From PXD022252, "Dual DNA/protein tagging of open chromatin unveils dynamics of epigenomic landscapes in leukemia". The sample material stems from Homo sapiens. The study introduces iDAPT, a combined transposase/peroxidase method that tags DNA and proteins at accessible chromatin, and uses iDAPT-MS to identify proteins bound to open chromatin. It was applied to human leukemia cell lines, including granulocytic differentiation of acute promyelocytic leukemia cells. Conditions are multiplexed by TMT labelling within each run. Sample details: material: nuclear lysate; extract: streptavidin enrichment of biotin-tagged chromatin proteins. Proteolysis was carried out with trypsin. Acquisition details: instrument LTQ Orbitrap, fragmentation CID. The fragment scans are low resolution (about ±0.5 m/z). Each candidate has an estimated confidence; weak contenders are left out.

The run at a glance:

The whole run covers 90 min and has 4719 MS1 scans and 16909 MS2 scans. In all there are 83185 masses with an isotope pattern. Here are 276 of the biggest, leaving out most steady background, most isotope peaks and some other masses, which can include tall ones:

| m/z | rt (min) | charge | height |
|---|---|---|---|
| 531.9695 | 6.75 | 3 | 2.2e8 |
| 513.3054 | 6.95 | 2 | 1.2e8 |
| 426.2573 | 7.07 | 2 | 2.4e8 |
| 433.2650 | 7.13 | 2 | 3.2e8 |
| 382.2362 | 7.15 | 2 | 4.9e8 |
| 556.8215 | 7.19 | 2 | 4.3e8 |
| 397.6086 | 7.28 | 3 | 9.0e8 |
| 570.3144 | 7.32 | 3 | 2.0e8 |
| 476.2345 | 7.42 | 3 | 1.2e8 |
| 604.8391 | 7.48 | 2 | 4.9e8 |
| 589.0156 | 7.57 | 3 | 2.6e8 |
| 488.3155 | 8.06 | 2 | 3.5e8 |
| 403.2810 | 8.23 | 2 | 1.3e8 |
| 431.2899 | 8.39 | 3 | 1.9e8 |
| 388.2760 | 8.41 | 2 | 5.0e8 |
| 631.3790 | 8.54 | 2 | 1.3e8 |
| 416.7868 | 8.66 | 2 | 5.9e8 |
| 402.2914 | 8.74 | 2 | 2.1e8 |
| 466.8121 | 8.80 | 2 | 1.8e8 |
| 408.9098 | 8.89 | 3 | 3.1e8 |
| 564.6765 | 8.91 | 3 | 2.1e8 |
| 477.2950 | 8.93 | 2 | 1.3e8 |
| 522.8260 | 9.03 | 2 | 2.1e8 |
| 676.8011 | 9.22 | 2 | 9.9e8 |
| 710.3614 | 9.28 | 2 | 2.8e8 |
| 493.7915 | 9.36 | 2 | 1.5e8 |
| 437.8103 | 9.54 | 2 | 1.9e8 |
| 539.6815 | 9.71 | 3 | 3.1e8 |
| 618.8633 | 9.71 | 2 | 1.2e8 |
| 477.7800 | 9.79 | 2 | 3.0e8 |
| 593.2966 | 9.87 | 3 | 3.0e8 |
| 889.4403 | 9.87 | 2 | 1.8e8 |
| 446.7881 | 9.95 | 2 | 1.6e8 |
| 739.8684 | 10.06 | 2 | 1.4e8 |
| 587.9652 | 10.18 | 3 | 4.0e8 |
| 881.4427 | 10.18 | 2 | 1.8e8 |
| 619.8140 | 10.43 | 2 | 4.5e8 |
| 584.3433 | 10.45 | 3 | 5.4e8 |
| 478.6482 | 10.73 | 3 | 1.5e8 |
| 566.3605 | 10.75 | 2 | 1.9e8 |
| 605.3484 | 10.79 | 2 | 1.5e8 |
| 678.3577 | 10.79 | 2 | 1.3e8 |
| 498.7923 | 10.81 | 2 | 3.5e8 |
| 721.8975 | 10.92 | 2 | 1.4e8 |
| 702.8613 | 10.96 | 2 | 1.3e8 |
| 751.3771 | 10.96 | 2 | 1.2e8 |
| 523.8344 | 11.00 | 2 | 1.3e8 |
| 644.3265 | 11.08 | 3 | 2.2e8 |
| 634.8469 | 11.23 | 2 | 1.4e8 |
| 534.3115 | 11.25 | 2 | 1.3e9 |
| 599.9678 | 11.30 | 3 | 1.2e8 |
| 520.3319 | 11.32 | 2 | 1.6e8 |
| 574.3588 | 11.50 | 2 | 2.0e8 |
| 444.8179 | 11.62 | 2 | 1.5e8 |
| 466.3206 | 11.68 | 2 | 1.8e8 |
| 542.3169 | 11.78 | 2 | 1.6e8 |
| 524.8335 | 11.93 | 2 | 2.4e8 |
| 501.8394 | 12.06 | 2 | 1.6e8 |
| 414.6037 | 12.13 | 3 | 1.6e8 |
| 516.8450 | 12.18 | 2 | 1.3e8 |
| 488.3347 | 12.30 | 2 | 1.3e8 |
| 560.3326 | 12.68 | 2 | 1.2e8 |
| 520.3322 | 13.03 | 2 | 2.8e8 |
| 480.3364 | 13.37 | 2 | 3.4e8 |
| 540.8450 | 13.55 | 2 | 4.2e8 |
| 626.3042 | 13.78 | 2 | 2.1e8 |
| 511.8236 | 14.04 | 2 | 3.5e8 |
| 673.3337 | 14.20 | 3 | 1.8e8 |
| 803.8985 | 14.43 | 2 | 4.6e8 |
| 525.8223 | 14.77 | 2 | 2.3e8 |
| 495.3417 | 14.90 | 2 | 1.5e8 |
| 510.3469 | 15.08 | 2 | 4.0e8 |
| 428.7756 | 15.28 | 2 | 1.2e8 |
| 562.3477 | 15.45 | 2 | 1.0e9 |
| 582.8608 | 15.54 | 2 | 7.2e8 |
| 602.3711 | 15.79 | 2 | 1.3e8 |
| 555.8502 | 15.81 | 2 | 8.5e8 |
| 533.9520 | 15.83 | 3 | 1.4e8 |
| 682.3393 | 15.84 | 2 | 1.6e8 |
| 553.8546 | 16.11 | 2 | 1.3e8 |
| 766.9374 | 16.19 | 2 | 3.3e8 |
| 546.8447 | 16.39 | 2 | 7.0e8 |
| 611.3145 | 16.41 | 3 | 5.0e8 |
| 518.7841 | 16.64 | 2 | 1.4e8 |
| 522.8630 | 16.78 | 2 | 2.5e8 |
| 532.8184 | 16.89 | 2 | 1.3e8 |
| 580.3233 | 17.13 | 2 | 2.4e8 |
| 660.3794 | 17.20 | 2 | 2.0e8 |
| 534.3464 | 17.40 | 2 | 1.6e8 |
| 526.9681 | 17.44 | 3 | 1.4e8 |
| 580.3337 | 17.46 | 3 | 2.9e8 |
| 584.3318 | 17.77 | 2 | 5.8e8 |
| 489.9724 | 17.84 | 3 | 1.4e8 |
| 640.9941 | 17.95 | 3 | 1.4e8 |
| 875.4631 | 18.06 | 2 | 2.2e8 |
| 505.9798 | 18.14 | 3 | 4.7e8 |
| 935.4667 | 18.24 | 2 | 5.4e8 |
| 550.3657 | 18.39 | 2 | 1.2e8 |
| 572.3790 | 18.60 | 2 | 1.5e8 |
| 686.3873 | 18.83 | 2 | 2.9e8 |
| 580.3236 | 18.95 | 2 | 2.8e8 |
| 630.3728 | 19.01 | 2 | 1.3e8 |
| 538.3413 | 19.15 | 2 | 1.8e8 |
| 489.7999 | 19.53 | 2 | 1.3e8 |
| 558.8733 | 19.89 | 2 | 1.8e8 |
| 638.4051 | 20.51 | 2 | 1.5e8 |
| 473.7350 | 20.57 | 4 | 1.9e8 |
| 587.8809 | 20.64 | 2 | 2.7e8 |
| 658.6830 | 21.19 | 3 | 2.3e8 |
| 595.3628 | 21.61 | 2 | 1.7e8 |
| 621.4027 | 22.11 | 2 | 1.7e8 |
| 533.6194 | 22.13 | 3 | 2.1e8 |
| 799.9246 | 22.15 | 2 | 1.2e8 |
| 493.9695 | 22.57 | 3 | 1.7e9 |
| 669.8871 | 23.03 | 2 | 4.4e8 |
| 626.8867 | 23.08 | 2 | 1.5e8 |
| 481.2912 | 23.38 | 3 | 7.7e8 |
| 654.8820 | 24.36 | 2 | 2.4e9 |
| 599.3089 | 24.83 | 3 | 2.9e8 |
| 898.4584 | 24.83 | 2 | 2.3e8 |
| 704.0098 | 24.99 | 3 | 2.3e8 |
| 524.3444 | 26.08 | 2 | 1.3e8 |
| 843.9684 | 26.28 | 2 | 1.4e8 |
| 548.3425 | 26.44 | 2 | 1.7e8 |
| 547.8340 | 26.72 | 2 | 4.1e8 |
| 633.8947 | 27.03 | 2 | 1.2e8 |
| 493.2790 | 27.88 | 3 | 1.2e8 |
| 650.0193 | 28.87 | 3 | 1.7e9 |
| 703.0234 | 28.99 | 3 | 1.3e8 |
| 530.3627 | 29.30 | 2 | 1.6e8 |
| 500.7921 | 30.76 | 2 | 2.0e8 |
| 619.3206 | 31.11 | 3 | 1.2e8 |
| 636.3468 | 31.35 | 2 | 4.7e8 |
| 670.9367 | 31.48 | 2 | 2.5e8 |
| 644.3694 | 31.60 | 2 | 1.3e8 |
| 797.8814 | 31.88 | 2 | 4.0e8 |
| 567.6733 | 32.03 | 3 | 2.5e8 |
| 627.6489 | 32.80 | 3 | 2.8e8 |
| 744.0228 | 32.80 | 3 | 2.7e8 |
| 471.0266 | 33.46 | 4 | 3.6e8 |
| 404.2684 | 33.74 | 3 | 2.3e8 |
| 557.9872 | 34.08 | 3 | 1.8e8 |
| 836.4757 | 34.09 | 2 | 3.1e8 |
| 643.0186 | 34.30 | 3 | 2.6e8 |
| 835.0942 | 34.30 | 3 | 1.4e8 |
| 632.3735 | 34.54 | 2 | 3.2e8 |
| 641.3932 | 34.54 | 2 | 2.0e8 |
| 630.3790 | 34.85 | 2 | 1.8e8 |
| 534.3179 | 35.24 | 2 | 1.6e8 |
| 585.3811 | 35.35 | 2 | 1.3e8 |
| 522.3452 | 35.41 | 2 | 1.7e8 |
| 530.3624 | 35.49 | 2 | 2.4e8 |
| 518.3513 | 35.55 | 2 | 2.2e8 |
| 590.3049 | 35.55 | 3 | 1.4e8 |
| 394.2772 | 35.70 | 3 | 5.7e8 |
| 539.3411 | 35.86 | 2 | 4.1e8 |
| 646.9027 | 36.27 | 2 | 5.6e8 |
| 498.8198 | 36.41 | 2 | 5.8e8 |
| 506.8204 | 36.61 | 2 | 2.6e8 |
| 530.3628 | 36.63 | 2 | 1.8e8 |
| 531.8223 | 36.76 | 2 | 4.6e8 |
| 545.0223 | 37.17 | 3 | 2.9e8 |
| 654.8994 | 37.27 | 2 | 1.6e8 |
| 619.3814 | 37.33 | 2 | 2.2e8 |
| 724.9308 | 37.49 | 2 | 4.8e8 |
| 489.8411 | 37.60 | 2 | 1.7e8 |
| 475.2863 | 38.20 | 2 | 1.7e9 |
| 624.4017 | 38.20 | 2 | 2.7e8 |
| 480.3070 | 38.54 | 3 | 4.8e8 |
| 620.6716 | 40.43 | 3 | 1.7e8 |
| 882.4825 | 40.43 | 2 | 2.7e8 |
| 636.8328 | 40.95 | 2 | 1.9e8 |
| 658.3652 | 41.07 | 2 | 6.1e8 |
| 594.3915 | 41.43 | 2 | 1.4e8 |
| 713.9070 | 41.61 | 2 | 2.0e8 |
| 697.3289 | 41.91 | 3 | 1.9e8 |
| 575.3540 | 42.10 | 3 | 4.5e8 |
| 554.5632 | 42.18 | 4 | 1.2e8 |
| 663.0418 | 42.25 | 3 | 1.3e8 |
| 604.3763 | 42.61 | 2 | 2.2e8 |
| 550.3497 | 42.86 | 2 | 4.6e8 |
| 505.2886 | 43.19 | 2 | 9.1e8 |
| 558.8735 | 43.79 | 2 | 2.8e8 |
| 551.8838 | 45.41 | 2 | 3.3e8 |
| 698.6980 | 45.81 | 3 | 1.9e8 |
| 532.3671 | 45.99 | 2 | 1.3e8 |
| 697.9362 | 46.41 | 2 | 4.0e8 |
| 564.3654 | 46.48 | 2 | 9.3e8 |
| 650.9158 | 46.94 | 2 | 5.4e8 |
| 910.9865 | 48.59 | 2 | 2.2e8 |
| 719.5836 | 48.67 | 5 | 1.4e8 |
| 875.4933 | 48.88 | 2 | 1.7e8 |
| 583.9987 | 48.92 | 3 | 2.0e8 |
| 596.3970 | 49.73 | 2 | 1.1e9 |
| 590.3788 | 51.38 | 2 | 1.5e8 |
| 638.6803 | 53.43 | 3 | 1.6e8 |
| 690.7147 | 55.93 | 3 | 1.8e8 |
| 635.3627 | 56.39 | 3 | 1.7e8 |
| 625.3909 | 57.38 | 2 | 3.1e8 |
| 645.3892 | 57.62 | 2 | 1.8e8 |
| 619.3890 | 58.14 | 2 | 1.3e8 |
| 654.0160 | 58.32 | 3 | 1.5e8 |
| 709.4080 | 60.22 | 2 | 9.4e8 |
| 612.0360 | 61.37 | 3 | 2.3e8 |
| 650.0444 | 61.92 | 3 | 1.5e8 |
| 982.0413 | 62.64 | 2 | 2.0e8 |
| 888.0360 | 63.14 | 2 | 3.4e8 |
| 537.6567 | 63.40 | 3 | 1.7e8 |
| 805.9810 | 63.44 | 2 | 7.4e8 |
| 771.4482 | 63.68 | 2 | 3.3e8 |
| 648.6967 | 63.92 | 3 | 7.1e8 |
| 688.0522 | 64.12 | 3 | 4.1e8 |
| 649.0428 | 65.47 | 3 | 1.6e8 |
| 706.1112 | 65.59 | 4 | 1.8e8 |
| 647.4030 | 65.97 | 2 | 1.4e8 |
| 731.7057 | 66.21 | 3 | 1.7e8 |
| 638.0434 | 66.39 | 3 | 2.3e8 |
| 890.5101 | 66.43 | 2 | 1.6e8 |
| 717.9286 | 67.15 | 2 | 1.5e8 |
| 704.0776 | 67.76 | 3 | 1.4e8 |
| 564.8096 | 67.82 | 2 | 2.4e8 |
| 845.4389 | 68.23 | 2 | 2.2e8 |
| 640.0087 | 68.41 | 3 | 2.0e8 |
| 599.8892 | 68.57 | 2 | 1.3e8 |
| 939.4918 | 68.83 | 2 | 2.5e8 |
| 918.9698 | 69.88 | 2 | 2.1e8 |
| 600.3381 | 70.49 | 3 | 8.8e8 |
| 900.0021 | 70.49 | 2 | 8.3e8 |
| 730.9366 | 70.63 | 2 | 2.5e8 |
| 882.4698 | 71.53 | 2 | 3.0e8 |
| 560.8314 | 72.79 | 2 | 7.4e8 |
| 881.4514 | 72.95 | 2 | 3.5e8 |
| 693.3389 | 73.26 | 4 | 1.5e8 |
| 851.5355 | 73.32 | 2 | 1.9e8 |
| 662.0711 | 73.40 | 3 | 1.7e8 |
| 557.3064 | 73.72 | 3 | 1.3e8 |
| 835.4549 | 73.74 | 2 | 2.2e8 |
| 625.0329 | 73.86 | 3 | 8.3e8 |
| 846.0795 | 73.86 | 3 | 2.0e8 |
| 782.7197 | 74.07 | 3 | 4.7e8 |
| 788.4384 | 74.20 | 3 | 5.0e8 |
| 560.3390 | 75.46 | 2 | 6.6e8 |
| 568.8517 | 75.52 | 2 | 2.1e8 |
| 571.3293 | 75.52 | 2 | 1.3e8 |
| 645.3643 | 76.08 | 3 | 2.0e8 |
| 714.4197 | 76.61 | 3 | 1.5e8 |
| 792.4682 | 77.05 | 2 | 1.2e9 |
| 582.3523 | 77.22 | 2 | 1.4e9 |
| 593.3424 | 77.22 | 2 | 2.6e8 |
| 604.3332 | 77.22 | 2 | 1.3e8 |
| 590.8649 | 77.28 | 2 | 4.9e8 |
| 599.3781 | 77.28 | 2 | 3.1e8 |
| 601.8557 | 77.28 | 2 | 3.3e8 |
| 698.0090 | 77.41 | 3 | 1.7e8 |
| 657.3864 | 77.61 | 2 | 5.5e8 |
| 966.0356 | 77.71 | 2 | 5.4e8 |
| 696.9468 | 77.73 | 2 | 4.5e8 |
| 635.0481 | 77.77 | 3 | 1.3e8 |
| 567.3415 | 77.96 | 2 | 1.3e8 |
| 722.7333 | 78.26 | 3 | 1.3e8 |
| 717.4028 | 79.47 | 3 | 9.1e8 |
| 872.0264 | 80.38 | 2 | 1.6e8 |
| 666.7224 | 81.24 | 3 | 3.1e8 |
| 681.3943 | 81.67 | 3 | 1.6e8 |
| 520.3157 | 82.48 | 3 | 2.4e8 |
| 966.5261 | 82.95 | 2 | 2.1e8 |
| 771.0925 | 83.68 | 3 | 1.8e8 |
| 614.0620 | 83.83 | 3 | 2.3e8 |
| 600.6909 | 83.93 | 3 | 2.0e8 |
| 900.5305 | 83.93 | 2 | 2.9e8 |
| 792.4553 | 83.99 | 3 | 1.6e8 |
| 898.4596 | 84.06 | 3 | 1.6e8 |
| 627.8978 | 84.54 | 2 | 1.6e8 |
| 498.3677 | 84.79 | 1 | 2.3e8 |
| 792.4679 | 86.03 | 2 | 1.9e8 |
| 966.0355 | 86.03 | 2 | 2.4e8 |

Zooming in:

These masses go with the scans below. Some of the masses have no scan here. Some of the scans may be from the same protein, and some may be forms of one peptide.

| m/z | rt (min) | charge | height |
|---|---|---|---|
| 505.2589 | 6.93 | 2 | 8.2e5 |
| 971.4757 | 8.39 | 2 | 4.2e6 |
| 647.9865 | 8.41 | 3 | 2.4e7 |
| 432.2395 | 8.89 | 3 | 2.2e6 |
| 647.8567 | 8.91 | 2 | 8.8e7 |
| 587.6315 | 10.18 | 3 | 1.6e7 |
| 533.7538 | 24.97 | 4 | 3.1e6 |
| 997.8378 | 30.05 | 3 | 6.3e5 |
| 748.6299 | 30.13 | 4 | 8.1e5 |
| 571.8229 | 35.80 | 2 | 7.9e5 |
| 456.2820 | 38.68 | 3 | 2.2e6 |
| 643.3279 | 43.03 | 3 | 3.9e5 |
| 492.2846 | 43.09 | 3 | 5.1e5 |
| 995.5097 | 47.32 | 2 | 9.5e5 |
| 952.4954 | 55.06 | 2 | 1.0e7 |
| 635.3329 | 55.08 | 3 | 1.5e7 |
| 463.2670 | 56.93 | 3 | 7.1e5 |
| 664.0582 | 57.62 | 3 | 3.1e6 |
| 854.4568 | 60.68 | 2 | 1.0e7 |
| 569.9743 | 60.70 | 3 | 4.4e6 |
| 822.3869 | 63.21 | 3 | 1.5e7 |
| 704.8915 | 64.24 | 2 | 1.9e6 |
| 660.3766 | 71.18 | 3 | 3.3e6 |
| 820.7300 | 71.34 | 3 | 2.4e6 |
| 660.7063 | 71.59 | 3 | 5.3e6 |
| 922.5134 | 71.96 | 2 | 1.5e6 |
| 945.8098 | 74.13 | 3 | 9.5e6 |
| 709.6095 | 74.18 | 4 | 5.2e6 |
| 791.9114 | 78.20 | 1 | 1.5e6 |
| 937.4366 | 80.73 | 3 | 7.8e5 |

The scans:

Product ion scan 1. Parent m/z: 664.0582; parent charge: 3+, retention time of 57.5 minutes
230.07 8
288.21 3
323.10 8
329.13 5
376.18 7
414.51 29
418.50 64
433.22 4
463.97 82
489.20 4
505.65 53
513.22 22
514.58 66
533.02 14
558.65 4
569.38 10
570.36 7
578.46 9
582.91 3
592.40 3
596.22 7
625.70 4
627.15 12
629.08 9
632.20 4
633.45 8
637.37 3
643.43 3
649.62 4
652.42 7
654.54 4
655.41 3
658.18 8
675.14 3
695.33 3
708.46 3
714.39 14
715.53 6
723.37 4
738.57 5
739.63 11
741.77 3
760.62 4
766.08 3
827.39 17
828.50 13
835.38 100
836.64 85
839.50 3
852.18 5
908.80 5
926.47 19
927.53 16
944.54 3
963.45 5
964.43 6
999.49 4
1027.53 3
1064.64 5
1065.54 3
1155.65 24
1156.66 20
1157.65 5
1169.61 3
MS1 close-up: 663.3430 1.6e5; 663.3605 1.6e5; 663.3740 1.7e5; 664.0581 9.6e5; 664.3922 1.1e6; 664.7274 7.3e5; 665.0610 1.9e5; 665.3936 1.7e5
Best candidate: (+229.16)-IAVSNIVTQPPQPGAIR
P(correct): 99%
Runners-up: none close
Fragment assignments:
288.21: y2
513.22: y5
835.38: y8
418.50: y8(2+)
963.45: y9
1064.64: y10
533.02: y10(2+)
714.39: b5
827.39: b6
926.47: b7
463.97: b7(2+)
1027.53: b8
514.58: b8(2+)
1155.65: b9
578.46: b9(2+)
627.15: b10(2+)
569.38: b9-18(2+)
739.63: b12(2+) or y14(2+)
715.53: b5 13C
1065.54: y10 13C
1156.66: b9 13C

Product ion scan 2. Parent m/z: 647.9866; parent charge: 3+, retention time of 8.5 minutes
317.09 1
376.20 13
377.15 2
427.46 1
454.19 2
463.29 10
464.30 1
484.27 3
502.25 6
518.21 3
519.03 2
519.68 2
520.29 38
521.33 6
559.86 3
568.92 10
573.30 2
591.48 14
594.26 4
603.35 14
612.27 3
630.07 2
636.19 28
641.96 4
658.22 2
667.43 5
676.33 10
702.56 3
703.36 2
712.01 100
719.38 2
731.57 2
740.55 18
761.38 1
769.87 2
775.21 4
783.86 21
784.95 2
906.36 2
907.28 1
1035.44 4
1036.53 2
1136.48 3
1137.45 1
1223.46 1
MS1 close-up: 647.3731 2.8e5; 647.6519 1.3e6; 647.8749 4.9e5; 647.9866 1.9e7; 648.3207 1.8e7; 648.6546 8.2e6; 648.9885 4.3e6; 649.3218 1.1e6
Best candidate: (+229.16)-AESEEMETSQAGSK(+229.16)
P(correct): 99%
Runners-up: none close
Fragment assignments:
376.20: y1
463.29: y2
520.29: y3
591.48: y4
719.38: y5
1036.53: y8
906.36: b6
1035.44: b7
518.21: b7(2+)
1136.48: b8
568.92: b8(2+)
1223.46: b9
612.27: b9(2+)
676.33: b10(2+)
712.01: b11(2+)
740.55: b12(2+)
783.86: b13(2+)
502.25: y3-18
573.30: y4-18
559.86: b8-18(2+)
603.35: b9-18(2+)
667.43: b10-18(2+)
641.96: precursor-18(3+)
377.15: y1 13C
464.30: y2 13C
521.33: y3 13C
907.28: b6 13C
1137.45: b8 13C

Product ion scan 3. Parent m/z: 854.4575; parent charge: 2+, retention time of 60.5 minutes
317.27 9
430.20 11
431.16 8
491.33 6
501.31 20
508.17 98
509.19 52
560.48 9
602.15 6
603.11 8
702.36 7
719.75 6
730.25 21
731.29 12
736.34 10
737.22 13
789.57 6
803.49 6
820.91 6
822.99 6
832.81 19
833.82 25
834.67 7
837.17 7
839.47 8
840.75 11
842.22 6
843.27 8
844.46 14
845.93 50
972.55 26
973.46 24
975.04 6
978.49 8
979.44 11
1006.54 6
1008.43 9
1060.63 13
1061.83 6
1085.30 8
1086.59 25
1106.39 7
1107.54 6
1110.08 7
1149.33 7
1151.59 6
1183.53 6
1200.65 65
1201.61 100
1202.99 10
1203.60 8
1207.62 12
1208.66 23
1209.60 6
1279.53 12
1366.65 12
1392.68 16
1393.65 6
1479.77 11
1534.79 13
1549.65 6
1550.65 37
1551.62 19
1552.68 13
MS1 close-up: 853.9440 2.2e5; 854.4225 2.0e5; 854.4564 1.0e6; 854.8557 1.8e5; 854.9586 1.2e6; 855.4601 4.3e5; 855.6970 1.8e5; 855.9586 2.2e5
Best candidate: (+229.16)-SLATQLELDGFER
P(correct): 99%
Runners-up: none close
Fragment assignments:
508.17: y4
736.34: y6
978.49: y8
1106.39: y9
1207.62: y10
317.27: b1
430.20: b2
501.31: b3
972.55: b7
1200.65: b9
491.33: y4-17
1183.53: b9-17
702.36: a5
845.93: precursor-18(2+)
1107.54: y9 13C

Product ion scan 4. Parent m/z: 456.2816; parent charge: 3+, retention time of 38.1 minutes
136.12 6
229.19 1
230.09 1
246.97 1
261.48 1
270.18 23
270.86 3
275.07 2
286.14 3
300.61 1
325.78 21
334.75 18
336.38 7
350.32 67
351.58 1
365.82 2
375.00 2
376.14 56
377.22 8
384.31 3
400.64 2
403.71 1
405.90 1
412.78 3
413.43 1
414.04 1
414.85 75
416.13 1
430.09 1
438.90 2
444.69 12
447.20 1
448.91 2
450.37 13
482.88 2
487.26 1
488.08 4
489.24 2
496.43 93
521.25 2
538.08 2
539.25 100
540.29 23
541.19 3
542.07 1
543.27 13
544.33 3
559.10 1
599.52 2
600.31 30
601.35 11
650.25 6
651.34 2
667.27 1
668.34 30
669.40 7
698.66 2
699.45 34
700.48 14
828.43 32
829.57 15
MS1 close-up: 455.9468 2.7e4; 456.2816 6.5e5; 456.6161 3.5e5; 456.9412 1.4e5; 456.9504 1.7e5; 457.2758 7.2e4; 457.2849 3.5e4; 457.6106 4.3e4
Best candidate: (+229.16)-SLIGVEYK(+229.16)
P(correct): 99%
Runners-up: none close
Fragment assignments:
376.14: y1
539.25: y2
270.18: y2(2+)
668.34: y3
334.75: y3(2+)
384.31: y4(2+)
412.78: y5(2+)
543.27: b3
600.31: b4
699.45: b5
350.32: b5(2+)
828.43: b6
414.85: b6(2+)
496.43: b7(2+)
650.25: y3-18
450.37: precursor-18(3+)
136.12: Imm-Y
377.22: y1 13C
540.29: y2 13C
544.33: b3 13C
601.35: b4 13C
669.40: y3 13C
700.48: b5 13C
829.57: b6 13C

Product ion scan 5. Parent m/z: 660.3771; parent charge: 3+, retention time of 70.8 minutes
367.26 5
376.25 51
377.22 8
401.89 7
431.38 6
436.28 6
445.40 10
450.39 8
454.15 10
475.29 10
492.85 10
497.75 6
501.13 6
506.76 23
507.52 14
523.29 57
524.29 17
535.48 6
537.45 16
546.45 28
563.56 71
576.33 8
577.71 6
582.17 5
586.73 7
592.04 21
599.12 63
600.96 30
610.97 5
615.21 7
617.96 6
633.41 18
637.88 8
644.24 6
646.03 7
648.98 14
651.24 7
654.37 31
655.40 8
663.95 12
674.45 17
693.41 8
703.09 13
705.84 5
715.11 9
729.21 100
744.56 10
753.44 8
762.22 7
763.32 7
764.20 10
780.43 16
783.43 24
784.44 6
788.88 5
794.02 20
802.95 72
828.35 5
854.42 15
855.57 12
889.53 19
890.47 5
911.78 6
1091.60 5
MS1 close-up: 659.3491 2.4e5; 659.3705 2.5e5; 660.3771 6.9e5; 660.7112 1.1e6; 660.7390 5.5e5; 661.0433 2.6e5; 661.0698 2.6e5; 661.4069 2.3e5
Best candidate: (+229.16)-HSPPGPPILAEMFK(+229.16)
P(correct): 99%
Runners-up: none close
Fragment assignments:
376.25: y1
523.29: y2
654.37: y3
783.43: y4
854.42: y5
637.88: y9(2+)
715.11: y11(2+)
763.32: y12(2+)
367.26: b1
454.15: b2
401.89: b6(2+)
450.39: b7(2+)
506.76: b8(2+)
563.56: b9(2+)
599.12: b10(2+)
729.21: b12(2+)
436.28: b2-18
497.75: b8-18(2+)
377.22: y1 13C
524.29: y2 13C
655.40: y3 13C

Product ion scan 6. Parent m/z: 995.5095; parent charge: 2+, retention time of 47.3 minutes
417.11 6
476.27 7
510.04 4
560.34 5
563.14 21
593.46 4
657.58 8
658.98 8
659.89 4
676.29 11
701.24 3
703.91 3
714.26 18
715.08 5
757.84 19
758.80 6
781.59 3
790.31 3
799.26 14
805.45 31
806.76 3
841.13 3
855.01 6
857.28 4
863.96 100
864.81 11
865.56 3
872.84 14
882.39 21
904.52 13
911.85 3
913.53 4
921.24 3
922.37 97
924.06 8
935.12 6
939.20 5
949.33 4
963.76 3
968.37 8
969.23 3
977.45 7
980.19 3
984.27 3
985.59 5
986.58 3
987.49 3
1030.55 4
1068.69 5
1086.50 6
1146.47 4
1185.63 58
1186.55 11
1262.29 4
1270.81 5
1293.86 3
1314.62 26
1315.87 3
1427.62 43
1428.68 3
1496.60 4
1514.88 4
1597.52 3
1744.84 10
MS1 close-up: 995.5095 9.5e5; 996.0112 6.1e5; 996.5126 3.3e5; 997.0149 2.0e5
Best candidate: (+229.16)-QQLEEQTVELSTEVQ
P(correct): 99%
Runners-up: none close
Fragment assignments:
476.27: y4
563.14: y5
676.29: y6
805.45: y7
904.52: y8
857.28: b5
985.59: b6
1086.50: b7
1185.63: b8
1314.62: b9
1427.62: b10
1514.88: b11
1744.84: b13
968.37: b6-17
1068.69: b7-18
1496.60: b11-18
969.23: b6-17 13C
1186.55: b8 13C
1428.68: b10 13C

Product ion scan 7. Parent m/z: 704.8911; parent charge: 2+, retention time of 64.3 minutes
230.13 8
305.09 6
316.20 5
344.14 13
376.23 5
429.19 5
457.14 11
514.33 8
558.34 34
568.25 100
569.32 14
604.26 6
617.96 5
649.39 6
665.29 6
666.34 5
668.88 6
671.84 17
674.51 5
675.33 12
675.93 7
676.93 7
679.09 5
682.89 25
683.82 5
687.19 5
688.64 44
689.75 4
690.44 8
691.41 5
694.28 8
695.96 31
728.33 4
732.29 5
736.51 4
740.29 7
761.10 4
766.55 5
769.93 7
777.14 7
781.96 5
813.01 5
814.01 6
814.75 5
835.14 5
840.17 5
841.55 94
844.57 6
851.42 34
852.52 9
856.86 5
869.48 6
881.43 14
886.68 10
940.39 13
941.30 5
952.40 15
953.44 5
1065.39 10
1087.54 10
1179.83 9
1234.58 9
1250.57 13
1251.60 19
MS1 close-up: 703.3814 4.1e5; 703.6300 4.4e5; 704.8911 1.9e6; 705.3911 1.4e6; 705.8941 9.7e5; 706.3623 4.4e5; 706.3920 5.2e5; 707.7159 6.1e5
Best candidate: (+229.16)-NLTPADVFFR
P(correct): 99%
Runners-up: none close
Fragment assignments:
568.25: y4
851.42: y7
952.40: y8
1065.39: y9
344.14: b1
457.14: b2
558.34: b3
841.55: b6
940.39: b7
1087.54: b8
1234.58: b9
305.09: y2-17
665.29: y5-18
316.20: a1
429.19: a2
695.96: precursor-18(2+)
569.32: y4 13C
852.52: y7 13C
941.30: b7 13C
953.44: y8 13C

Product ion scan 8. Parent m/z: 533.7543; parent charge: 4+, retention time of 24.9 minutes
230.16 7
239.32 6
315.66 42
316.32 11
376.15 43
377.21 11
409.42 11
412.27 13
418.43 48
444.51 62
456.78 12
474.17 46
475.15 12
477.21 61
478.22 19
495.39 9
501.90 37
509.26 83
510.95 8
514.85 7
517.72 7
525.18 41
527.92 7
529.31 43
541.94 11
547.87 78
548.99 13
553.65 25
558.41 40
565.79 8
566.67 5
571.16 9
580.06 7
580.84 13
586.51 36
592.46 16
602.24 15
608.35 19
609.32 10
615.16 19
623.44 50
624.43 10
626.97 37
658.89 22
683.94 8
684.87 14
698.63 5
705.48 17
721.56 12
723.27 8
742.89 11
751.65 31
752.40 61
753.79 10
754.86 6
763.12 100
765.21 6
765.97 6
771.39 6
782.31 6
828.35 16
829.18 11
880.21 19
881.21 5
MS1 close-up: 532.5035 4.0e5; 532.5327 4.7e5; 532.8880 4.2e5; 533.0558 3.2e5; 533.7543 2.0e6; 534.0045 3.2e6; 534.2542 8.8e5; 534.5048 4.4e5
Best candidate: no peptide assigned

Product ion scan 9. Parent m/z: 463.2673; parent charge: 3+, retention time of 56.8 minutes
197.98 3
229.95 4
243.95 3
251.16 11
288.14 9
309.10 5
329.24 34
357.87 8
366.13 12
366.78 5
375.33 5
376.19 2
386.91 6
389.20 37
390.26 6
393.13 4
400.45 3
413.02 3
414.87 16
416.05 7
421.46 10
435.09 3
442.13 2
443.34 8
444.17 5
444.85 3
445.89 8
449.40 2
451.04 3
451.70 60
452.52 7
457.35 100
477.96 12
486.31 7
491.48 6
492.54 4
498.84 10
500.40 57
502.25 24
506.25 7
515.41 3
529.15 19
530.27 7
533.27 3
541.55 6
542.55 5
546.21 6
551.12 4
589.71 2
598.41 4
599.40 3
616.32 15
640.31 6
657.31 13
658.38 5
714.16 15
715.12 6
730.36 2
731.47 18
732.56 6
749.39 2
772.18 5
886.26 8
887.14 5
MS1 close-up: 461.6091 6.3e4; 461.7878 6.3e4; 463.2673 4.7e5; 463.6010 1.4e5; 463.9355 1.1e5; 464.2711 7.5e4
Best candidate: (+229.16)-WLQDNLTLR
P(correct): 99%
Runners-up: none close
Fragment assignments:
288.14: y2
389.20: y3
502.25: y4
616.32: y5
731.47: y6
366.13: y6(2+)
529.15: b2
657.31: b3
329.24: b3(2+)
886.26: b5
500.40: b6(2+)
640.31: b3-17
457.35: precursor-18(3+)
390.26: y3 13C
530.27: b2 13C
658.38: b3 13C
732.56: y6 13C
887.14: b5 13C

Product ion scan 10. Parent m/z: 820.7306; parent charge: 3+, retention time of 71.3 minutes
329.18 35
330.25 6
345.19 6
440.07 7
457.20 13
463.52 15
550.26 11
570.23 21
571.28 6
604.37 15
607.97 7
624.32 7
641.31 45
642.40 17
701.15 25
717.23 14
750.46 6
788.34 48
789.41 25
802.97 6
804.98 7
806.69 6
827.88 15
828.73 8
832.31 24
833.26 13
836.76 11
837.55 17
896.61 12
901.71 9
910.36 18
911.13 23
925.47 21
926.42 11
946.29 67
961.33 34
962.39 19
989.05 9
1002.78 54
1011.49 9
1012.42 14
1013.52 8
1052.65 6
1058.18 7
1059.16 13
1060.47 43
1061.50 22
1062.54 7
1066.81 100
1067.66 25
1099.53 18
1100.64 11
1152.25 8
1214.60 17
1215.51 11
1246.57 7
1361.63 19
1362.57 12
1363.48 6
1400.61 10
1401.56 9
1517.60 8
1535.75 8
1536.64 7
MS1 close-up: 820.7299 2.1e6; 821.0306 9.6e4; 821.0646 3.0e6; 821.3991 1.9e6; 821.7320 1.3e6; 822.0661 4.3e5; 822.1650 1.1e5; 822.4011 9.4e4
Best candidate: (+229.16)-DGMALDEVWDSSHFALQPGR
P(correct): 99%
Runners-up: none close
Fragment assignments:
329.18: y3
457.20: y4
570.23: y5
641.31: y6
788.34: y7
925.47: y8
463.52: y8(2+)
1012.42: y9
1099.53: y10
550.26: y10(2+)
1214.60: y11
607.97: y11(2+)
1400.61: y12
701.15: y12(2+)
750.46: y13(2+)
345.19: b1
604.37: b4
717.23: b5
832.31: b6
961.33: b7
1060.47: b8
1246.57: b9
1361.63: b10
1535.75: b12
836.76: b13(2+)
910.36: b14(2+)
946.29: b15(2+)
1002.78: b16(2+)
1066.81: b17(2+)
440.07: y4-17
624.32: y6-17
1517.60: b12-18
827.88: b13-18(2+)
571.28: y5 13C
642.40: y6 13C
789.41: y7 13C
833.26: b6 13C
926.42: y8 13C
962.39: b7 13C
1013.52: y9 13C
1061.50: b8 13C
1100.64: y10 13C
1215.51: y11 13C
1362.57: b10 13C
1401.56: y12 13C
1536.64: b12 13C

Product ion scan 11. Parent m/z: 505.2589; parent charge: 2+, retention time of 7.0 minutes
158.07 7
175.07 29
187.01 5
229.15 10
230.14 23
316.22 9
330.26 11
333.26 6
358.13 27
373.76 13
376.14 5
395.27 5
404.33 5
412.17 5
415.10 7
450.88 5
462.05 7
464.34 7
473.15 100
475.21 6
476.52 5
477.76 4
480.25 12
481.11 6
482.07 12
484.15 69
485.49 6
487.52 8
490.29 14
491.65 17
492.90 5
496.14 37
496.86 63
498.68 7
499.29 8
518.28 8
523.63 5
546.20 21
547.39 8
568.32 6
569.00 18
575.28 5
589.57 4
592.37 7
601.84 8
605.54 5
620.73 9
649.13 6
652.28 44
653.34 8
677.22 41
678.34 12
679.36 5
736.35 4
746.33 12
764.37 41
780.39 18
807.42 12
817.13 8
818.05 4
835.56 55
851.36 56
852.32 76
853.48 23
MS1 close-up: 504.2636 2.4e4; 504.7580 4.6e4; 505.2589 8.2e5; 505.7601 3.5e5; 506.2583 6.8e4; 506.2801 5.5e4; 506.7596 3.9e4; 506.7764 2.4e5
Best candidate: (+229.16)-QGMMSAR
P(correct): 95%
Runners-up: none close
Fragment assignments:
175.07: y1
333.26: y3
464.34: y4
652.28: y6
358.13: b1
415.10: b2
546.20: b3
677.22: b4
764.37: b5
835.56: b6
158.07: y1-17
229.15: y2-17
746.33: b5-18
330.26: a1
518.28: a3
736.35: a5
496.14: precursor-18(2+)
547.39: b3 13C
653.34: y6 13C
678.34: b4 13C

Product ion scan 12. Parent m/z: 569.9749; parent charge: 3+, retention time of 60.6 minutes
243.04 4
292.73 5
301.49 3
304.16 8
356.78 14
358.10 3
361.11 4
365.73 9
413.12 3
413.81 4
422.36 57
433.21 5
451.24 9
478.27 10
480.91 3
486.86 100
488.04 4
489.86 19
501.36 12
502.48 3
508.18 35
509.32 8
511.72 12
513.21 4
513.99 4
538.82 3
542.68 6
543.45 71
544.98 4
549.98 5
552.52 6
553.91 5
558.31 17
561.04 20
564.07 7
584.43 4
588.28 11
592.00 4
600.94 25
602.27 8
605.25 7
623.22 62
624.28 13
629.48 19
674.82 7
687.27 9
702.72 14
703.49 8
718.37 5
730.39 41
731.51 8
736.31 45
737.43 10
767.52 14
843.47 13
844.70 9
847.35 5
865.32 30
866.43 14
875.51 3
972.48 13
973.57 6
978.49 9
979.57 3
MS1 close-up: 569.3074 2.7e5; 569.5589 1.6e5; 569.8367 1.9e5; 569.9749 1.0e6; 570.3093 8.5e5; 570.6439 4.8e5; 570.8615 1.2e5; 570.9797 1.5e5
The same neutral mass as scan 3, at another charge and at about the same time. Recurring here: scan 3's b3, b7, y4, y6 and y8.
Best candidate: (+229.16)-SLATQLELDGFER
P(correct): 99%
Runners-up: none close
Fragment assignments:
304.16: y2
451.24: y3
508.18: y4
623.22: y5
736.31: y6
865.32: y7
978.49: y8
489.86: y8(2+)
553.91: y9(2+)
501.36: b3
602.27: b4
730.39: b5
843.47: b6
422.36: b6(2+)
972.48: b7
486.86: b7(2+)
543.45: b8(2+)
600.94: b9(2+)
629.48: b10(2+)
702.72: b11(2+)
767.52: b12(2+)
605.25: y5-18
847.35: y7-18
687.27: y12-18(2+)
502.48: b3 13C
509.32: y4 13C
624.28: y5 13C
731.51: b5 13C
737.43: y6 13C
866.43: y7 13C
973.57: b7 13C
979.57: y8 13C

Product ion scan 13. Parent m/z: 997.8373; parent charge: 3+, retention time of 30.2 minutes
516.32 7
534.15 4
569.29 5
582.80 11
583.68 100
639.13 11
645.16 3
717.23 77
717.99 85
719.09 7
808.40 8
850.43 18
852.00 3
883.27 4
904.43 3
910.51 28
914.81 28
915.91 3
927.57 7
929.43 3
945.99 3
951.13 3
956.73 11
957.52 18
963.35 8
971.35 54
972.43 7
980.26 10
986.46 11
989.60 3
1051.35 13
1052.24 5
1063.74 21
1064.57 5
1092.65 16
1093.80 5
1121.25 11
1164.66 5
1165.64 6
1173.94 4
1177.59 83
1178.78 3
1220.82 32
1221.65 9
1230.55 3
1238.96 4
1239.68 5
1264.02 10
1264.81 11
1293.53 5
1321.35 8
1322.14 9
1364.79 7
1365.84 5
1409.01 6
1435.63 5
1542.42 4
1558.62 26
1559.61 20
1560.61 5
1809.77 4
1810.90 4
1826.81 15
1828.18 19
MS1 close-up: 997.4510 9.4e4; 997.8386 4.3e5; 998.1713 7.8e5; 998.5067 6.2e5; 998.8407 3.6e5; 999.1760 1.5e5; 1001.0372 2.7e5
Best candidate: (+229.16)-TGQEYK(+229.16)PGNPPAEIGQNISSNSSAS
P(correct): 99%
Runners-up: none close
Fragment assignments:
639.13: y7
1051.35: y11
1293.53: y13
1558.62: y16
1826.81: y19
1092.65: y20(2+)
1173.94: y21(2+)
516.32: b3
645.16: b4
808.40: b5
1165.64: b6
583.68: b6(2+)
717.23: b9(2+)
850.43: b12(2+)
914.81: b13(2+)
971.35: b14(2+)
1063.74: b16(2+)
1177.59: b18(2+)
1220.82: b19(2+)
1264.02: b20(2+)
1321.35: b21(2+)
1364.79: b22(2+)
534.15: y6-18
1322.14: y24-18(2+)
1052.24: y11 13C
1559.61: y16 13C

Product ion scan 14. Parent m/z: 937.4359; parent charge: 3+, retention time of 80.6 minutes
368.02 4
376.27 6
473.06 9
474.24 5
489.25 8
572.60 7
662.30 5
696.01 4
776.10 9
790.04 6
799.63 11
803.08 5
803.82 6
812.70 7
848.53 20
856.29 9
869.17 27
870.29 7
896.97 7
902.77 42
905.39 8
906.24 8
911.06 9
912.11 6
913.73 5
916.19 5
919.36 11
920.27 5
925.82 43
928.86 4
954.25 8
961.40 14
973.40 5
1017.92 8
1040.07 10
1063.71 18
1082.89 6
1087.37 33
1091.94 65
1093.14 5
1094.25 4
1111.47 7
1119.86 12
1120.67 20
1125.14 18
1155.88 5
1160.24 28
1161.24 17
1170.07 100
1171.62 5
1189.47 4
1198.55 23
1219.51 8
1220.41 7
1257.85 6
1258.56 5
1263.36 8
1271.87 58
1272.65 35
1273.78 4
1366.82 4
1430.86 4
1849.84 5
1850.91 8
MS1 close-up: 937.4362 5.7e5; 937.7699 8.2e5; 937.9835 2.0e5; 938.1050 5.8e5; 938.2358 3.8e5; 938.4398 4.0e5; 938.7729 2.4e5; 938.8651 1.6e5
Best candidate: (+229.16)-MTEAQEDGQSTSELIGQFGVGFYS
P(correct): 90%
Runners-up: none close
Fragment assignments:
473.06: y4
776.10: y7
961.40: y9
662.30: b4
919.36: b6
1219.51: b9
869.17: b14(2+)
1849.84: b15
925.82: b15(2+)
1017.92: b17(2+)
1091.94: b18(2+)
1119.86: b19(2+)
1198.55: b21(2+)
1271.87: b22(2+)
920.27: b6 13C
1220.41: b9 13C

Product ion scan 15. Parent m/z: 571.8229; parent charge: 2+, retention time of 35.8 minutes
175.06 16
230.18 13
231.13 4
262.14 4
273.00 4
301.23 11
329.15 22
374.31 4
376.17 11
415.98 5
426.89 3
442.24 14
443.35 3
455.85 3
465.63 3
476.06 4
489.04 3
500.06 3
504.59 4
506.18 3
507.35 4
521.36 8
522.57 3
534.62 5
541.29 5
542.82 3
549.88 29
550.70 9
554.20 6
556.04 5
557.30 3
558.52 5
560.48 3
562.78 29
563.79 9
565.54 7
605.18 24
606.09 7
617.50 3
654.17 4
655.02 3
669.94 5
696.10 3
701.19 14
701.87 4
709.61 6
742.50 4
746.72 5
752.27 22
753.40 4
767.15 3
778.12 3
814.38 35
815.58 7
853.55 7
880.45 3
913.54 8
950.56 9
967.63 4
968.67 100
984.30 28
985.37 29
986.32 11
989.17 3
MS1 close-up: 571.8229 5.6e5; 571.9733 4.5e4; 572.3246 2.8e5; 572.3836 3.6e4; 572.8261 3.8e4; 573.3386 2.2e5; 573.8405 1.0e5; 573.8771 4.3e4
Best candidate: (+229.16)-VLYFTDR
P(correct): 98%
Runners-up: none close
Fragment assignments:
175.06: y1
701.19: y5
814.38: y6
329.15: b1
442.24: b2
605.18: b3
752.27: b4
853.55: b5
968.67: b6
273.00: y2-17
950.56: b6-18
301.23: a1
562.78: precursor-18(2+)
443.35: b2 13C
606.09: b3 13C
753.40: b4 13C

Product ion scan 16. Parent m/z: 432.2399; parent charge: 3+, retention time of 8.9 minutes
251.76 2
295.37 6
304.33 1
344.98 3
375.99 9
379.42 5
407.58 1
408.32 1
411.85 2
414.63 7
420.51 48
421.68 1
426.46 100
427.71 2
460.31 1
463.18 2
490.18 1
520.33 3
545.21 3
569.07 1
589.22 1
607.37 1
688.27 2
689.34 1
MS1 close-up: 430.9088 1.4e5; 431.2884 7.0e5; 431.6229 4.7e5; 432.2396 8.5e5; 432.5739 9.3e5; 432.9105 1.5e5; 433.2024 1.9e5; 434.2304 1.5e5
Best candidate: (+229.16)-EMPTSGSK(+229.16)
P(correct): 99%
Runners-up: none close
Fragment assignments:
375.99: y1
520.33: y3
688.27: b4
426.46: precursor-18(3+)
689.34: b4 13C

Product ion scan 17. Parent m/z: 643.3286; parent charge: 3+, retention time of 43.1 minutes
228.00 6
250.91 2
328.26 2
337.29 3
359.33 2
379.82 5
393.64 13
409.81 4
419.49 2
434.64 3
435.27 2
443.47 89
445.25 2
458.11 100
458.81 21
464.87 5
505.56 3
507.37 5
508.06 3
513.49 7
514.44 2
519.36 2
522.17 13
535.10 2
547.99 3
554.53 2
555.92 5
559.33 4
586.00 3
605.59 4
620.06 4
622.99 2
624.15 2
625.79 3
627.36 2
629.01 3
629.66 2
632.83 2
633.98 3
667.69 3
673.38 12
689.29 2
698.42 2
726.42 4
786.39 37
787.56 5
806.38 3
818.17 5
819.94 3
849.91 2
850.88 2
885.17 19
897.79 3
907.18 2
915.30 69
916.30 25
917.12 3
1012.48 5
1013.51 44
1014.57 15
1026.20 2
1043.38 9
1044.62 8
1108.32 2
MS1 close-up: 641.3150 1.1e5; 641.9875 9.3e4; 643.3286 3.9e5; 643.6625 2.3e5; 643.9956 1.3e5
Best candidate: (+229.16)-SLENIVQPPGEMNDR
P(correct): 99%
Runners-up: none close
Fragment assignments:
535.10: y4
409.81: y7(2+)
915.30: y8
458.11: y8(2+)
1043.38: y9
522.17: y9(2+)
806.38: y14(2+)
559.33: b3
673.38: b4
786.39: b5
393.64: b5(2+)
443.47: b6(2+)
1013.51: b7
507.37: b7(2+)
555.92: b8(2+)
632.83: b10(2+)
819.94: b13(2+)
787.56: b5 13C
916.30: y8 13C
1014.57: b7 13C

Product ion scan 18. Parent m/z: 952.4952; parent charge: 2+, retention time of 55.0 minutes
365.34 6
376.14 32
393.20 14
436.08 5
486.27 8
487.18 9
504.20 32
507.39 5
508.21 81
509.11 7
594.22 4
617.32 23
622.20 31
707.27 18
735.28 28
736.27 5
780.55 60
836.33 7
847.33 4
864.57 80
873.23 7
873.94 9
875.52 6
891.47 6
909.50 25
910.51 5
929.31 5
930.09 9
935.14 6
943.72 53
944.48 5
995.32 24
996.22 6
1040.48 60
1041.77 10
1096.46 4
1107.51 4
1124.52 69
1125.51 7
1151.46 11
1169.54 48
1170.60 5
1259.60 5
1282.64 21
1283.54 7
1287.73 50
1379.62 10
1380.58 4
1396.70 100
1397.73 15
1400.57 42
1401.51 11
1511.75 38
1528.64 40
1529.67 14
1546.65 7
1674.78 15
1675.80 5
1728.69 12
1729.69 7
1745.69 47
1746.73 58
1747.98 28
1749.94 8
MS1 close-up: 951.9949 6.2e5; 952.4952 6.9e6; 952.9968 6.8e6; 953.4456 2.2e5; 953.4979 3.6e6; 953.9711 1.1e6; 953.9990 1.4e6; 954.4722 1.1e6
Best candidate: (+229.16)-YDNLEMEYLQK(+229.16)
P(correct): 99%
Runners-up: none close
Fragment assignments:
376.14: y1
504.20: y2
617.32: y3
780.55: y4
909.50: y5
1040.48: y6
1169.54: y7
1282.64: y8
1396.70: y9
1511.75: y10
393.20: b1
508.21: b2
622.20: b3
735.28: b4
995.32: b6
1124.52: b7
1400.57: b9
1528.64: b10
486.27: y2-18
487.18: y2-17
891.47: y5-18
1151.46: y7-18
1379.62: y9-17
847.33: b5-17
1107.51: b7-17
594.22: a3
707.27: a4
836.33: a5
1096.46: a7
1259.60: a8
943.72: precursor-18(2+)
509.11: b2 13C
736.27: b4 13C
910.51: y5 13C
996.22: b6 13C
1125.51: b7 13C
1170.60: y7 13C
1283.54: y8 13C
1380.58: y9-17 13C
1397.73: y9 13C
1401.51: b9 13C
1529.67: b10 13C

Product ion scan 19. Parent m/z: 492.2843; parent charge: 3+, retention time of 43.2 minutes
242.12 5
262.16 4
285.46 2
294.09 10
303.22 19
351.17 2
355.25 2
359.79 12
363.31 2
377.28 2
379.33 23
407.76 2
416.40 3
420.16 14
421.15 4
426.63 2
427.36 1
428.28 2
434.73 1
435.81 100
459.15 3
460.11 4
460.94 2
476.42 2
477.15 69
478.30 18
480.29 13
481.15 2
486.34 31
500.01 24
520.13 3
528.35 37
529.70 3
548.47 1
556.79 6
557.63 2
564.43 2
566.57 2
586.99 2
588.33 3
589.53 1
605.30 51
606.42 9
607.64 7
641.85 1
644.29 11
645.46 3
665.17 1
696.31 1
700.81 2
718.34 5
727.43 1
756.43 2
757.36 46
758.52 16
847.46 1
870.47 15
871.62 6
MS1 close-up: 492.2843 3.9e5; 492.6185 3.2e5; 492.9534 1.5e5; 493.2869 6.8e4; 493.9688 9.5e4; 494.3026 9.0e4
Best candidate: (+229.16)-VVSELLQGGTSR
P(correct): 99%
Runners-up: none close
Fragment assignments:
262.16: y2
420.16: y4
477.15: y5
605.30: y6
303.22: y6(2+)
718.34: y7
359.79: y7(2+)
416.40: y8(2+)
644.29: b4
757.36: b5
379.33: b5(2+)
870.47: b6
435.81: b6(2+)
500.01: b7(2+)
528.35: b8(2+)
556.79: b9(2+)
459.15: y5-18
460.11: y5-17
294.09: y6-18(2+)
486.34: precursor-18(3+)
421.15: y4 13C
478.30: y5 13C
606.42: y6 13C
645.46: b4 13C
758.52: b5 13C
871.62: b6 13C

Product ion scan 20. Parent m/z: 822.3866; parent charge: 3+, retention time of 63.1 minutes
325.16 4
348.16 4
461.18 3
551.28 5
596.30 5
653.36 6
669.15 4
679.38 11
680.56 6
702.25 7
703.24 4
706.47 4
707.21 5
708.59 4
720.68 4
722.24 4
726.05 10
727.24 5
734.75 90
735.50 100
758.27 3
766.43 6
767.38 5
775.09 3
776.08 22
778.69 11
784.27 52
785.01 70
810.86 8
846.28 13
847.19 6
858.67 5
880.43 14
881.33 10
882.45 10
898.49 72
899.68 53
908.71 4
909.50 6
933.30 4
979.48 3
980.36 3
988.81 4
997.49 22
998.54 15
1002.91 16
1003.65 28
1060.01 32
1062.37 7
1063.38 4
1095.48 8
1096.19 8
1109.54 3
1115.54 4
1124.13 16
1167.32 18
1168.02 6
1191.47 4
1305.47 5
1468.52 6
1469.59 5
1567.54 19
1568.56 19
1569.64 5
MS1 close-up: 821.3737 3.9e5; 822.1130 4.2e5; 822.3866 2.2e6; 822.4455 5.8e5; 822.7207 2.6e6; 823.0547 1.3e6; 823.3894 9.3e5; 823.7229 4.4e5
Best candidate: (+229.16)-EDEDGASEENYVPVQLLQSN
P(correct): 99%
Runners-up: none close
Fragment assignments:
348.16: y3
461.18: y4
702.25: y6
898.49: y8
997.49: y9
846.28: b6
933.30: b7
1062.37: b8
1191.47: b9
1305.47: b10
653.36: b10(2+)
1468.52: b11
734.75: b11(2+)
1567.54: b12
784.27: b12(2+)
1002.91: b16(2+)
1060.01: b17(2+)
1167.32: b19(2+)
880.43: y8-18
979.48: y9-18
726.05: b11-18(2+)
703.24: y6 13C
847.19: b6 13C
881.33: y8-18 13C
899.68: y8 13C
998.54: y9 13C
1063.38: b8 13C
1469.59: b11 13C
1568.56: b12 13C

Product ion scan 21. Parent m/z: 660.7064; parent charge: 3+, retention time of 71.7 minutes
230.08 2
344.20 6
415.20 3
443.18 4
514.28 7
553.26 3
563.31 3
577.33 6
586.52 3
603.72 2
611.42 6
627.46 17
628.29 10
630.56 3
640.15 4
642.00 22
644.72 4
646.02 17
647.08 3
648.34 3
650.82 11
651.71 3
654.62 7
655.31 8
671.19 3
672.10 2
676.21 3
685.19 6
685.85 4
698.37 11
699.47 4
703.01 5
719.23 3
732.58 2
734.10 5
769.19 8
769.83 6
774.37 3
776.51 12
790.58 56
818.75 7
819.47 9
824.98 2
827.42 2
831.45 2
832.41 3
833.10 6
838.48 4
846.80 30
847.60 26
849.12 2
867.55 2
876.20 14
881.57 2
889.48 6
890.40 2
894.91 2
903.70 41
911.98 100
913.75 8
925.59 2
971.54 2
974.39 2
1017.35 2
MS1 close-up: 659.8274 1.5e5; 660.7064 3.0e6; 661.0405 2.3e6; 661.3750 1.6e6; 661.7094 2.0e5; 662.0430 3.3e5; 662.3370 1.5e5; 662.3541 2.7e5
Best candidate: (+229.16)-NVAIFTAGQESPIILR, carrying a sodium ion in place of a proton (+21.982 Da) at an undetermined site
P(correct): 40%
Runners-up: something unlisted (prob. 60%)
Fragment assignments:
611.42: y5
698.37: y6
553.26: y10(2+)
344.20: b1
443.18: b2
627.46: b4
774.37: b5
642.00: b10(2+)
790.58: b13(2+)
846.80: b14(2+)
903.70: b15(2+)
831.45: y7-18
415.20: a2
628.29: b4 13C
699.47: y6 13C

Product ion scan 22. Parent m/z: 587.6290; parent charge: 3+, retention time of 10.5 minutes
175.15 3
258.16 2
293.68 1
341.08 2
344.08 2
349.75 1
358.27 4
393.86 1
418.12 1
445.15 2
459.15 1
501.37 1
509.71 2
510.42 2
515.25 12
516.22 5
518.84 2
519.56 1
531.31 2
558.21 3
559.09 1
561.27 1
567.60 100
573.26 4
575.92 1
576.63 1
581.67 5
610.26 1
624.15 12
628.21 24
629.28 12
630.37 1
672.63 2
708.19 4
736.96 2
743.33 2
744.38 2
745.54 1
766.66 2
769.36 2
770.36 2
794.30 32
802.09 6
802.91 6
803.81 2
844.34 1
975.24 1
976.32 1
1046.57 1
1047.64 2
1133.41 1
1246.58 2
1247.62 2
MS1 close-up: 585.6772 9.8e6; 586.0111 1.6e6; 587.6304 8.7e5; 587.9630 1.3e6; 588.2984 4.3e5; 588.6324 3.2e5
Best candidate: (+229.16)-AREEAMTDLPAGDR
P(correct): 99%
Runners-up: none close
Fragment assignments:
175.15: y1
515.25: y5
258.16: y5(2+)
628.21: y6
743.33: y7
358.27: b4(2+)
567.60: b8(2+)
624.15: b9(2+)
708.19: b11(2+)
794.30: b13(2+)
769.36: b5-17
581.67: precursor-18(3+)
516.22: y5 13C
629.28: y6 13C

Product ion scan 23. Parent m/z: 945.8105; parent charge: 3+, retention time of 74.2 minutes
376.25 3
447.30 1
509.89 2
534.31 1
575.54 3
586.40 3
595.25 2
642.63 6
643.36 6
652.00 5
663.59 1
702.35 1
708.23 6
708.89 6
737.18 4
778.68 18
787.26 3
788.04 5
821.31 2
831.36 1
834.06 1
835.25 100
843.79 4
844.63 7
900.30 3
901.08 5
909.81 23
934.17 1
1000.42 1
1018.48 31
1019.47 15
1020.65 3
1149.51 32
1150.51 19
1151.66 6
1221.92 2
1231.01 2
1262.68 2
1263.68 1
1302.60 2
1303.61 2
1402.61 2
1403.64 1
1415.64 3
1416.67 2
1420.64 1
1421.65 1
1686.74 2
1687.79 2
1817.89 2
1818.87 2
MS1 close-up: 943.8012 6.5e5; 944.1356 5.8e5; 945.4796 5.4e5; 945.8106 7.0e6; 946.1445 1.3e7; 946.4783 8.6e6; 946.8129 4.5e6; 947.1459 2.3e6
Best candidate: (+229.16)-N(+0.98)DIEEQETLLGTIMPEEESAK(+229.16)
P(correct): 90%
Runners-up: none close
Fragment assignments:
376.25: y1
1018.48: y7
509.89: y7(2+)
1149.51: y8
575.54: y8(2+)
1262.68: y9
1420.64: y11
831.36: b5
1302.60: b9
652.00: b9(2+)
1415.64: b10
708.23: b10(2+)
737.18: b11(2+)
787.26: b12(2+)
1686.74: b13
843.79: b13(2+)
1817.89: b14
909.81: b14(2+)
778.68: b12-18(2+)
835.25: b13-18(2+)
900.30: b14-18(2+)
1019.47: y7 13C
1150.51: y8 13C
1263.68: y9 13C
1303.61: b9 13C
1416.67: b10 13C
1421.65: y11 13C
1687.79: b13 13C
1818.87: b14 13C

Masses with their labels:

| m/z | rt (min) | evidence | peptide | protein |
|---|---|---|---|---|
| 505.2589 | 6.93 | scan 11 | (+229.16)-QGMMSAR | UBR5 |
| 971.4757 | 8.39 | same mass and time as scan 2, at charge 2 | (+229.16)-AESEEMETSQAGSK(+229.16) | HSPA4 |
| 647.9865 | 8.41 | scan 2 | (+229.16)-AESEEMETSQAGSK(+229.16) | HSPA4 |
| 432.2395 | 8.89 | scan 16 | (+229.16)-EMPTSGSK(+229.16) | EPRS1 |
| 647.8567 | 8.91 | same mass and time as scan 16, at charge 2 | (+229.16)-EMPTSGSK(+229.16) | EPRS1 |
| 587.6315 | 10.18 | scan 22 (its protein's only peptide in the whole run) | (+229.16)-AREEAMTDLPAGDR | CRADD (rests on one peptide) |
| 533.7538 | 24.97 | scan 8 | no label | - |
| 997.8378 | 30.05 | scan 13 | (+229.16)-TGQEYK(+229.16)PGNPPAEIGQNISSNSSAS | EPRS1 |
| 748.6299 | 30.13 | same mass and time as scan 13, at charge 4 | (+229.16)-TGQEYK(+229.16)PGNPPAEIGQNISSNSSAS | EPRS1 |
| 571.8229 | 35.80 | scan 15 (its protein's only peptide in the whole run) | (+229.16)-VLYFTDR | DIXDC1 (rests on one peptide) |
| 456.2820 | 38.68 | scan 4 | (+229.16)-SLIGVEYK(+229.16) | EPRS1 |
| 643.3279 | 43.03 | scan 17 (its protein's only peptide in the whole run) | (+229.16)-SLENIVQPPGEMNDR | C3AR1 (rests on one peptide) |
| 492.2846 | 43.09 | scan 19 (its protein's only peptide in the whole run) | (+229.16)-VVSELLQGGTSR | BHLHE40 (rests on one peptide) |
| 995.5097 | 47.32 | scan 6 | (+229.16)-QQLEEQTVELSTEVQ | RAD50 |
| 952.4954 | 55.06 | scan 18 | (+229.16)-YDNLEMEYLQK(+229.16) | NUP133 |
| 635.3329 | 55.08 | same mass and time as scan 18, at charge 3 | (+229.16)-YDNLEMEYLQK(+229.16) | NUP133 |
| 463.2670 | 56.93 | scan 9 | (+229.16)-WLQDNLTLR | RAD50 |
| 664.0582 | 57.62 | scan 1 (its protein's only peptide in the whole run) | (+229.16)-IAVSNIVTQPPQPGAIR | TRAPPC8 (rests on one peptide) |
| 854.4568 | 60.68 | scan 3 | (+229.16)-SLATQLELDGFER | RAD50 |
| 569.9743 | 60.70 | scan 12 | (+229.16)-SLATQLELDGFER | RAD50 |
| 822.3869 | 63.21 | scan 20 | (+229.16)-EDEDGASEENYVPVQLLQSN | TRPV2 |
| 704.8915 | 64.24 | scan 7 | (+229.16)-NLTPADVFFR | NUP133 |
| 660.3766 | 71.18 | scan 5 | (+229.16)-HSPPGPPILAEMFK(+229.16) | OBSL1 |
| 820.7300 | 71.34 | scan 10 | (+229.16)-DGMALDEVWDSSHFALQPGR | OBSL1 |
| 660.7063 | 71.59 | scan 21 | (+229.16)-NVAIFTAGQESPIILR + a sodium ion in place of a proton (+21.982 Da) (site open) (only a guess) | UBR5, if the peptide is right |
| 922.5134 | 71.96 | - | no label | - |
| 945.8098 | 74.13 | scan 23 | (+229.16)-N(+0.98)DIEEQETLLGTIMPEEESAK(+229.16) | RAD50 |
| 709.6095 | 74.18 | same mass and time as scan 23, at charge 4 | (+229.16)-N(+0.98)DIEEQETLLGTIMPEEESAK(+229.16) | RAD50 |
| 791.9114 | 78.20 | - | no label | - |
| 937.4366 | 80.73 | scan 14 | (+229.16)-MTEAQEDGQSTSELIGQFGVGFYS | HSP90B1 |

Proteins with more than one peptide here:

- Scans 3, 6, 9, 12 and 23: 4 peptides of DNA repair protein RAD50 (RAD50, Q92878). These scans cover residues 373-385, 766-786, 885-899 and 1017-1025 of its 1312 residues.
- Scans 4, 13 and 16: 3 peptides of Bifunctional glutamate/proline--tRNA ligase (EPRS1, P07814). These scans cover residues 709-716, 795-819 and 944-951 of its 1512 residues.
- Scans 5 and 10: 2 peptides of Obscurin-like protein 1 (OBSL1, O75147). These scans cover residues 164-183 and 515-528 of its 1896 residues.
- Scans 7 and 18: 2 peptides of Nuclear pore complex protein Nup133 (NUP133, Q8WUM0). These scans cover residues 682-691 and 832-842 of its 1156 residues.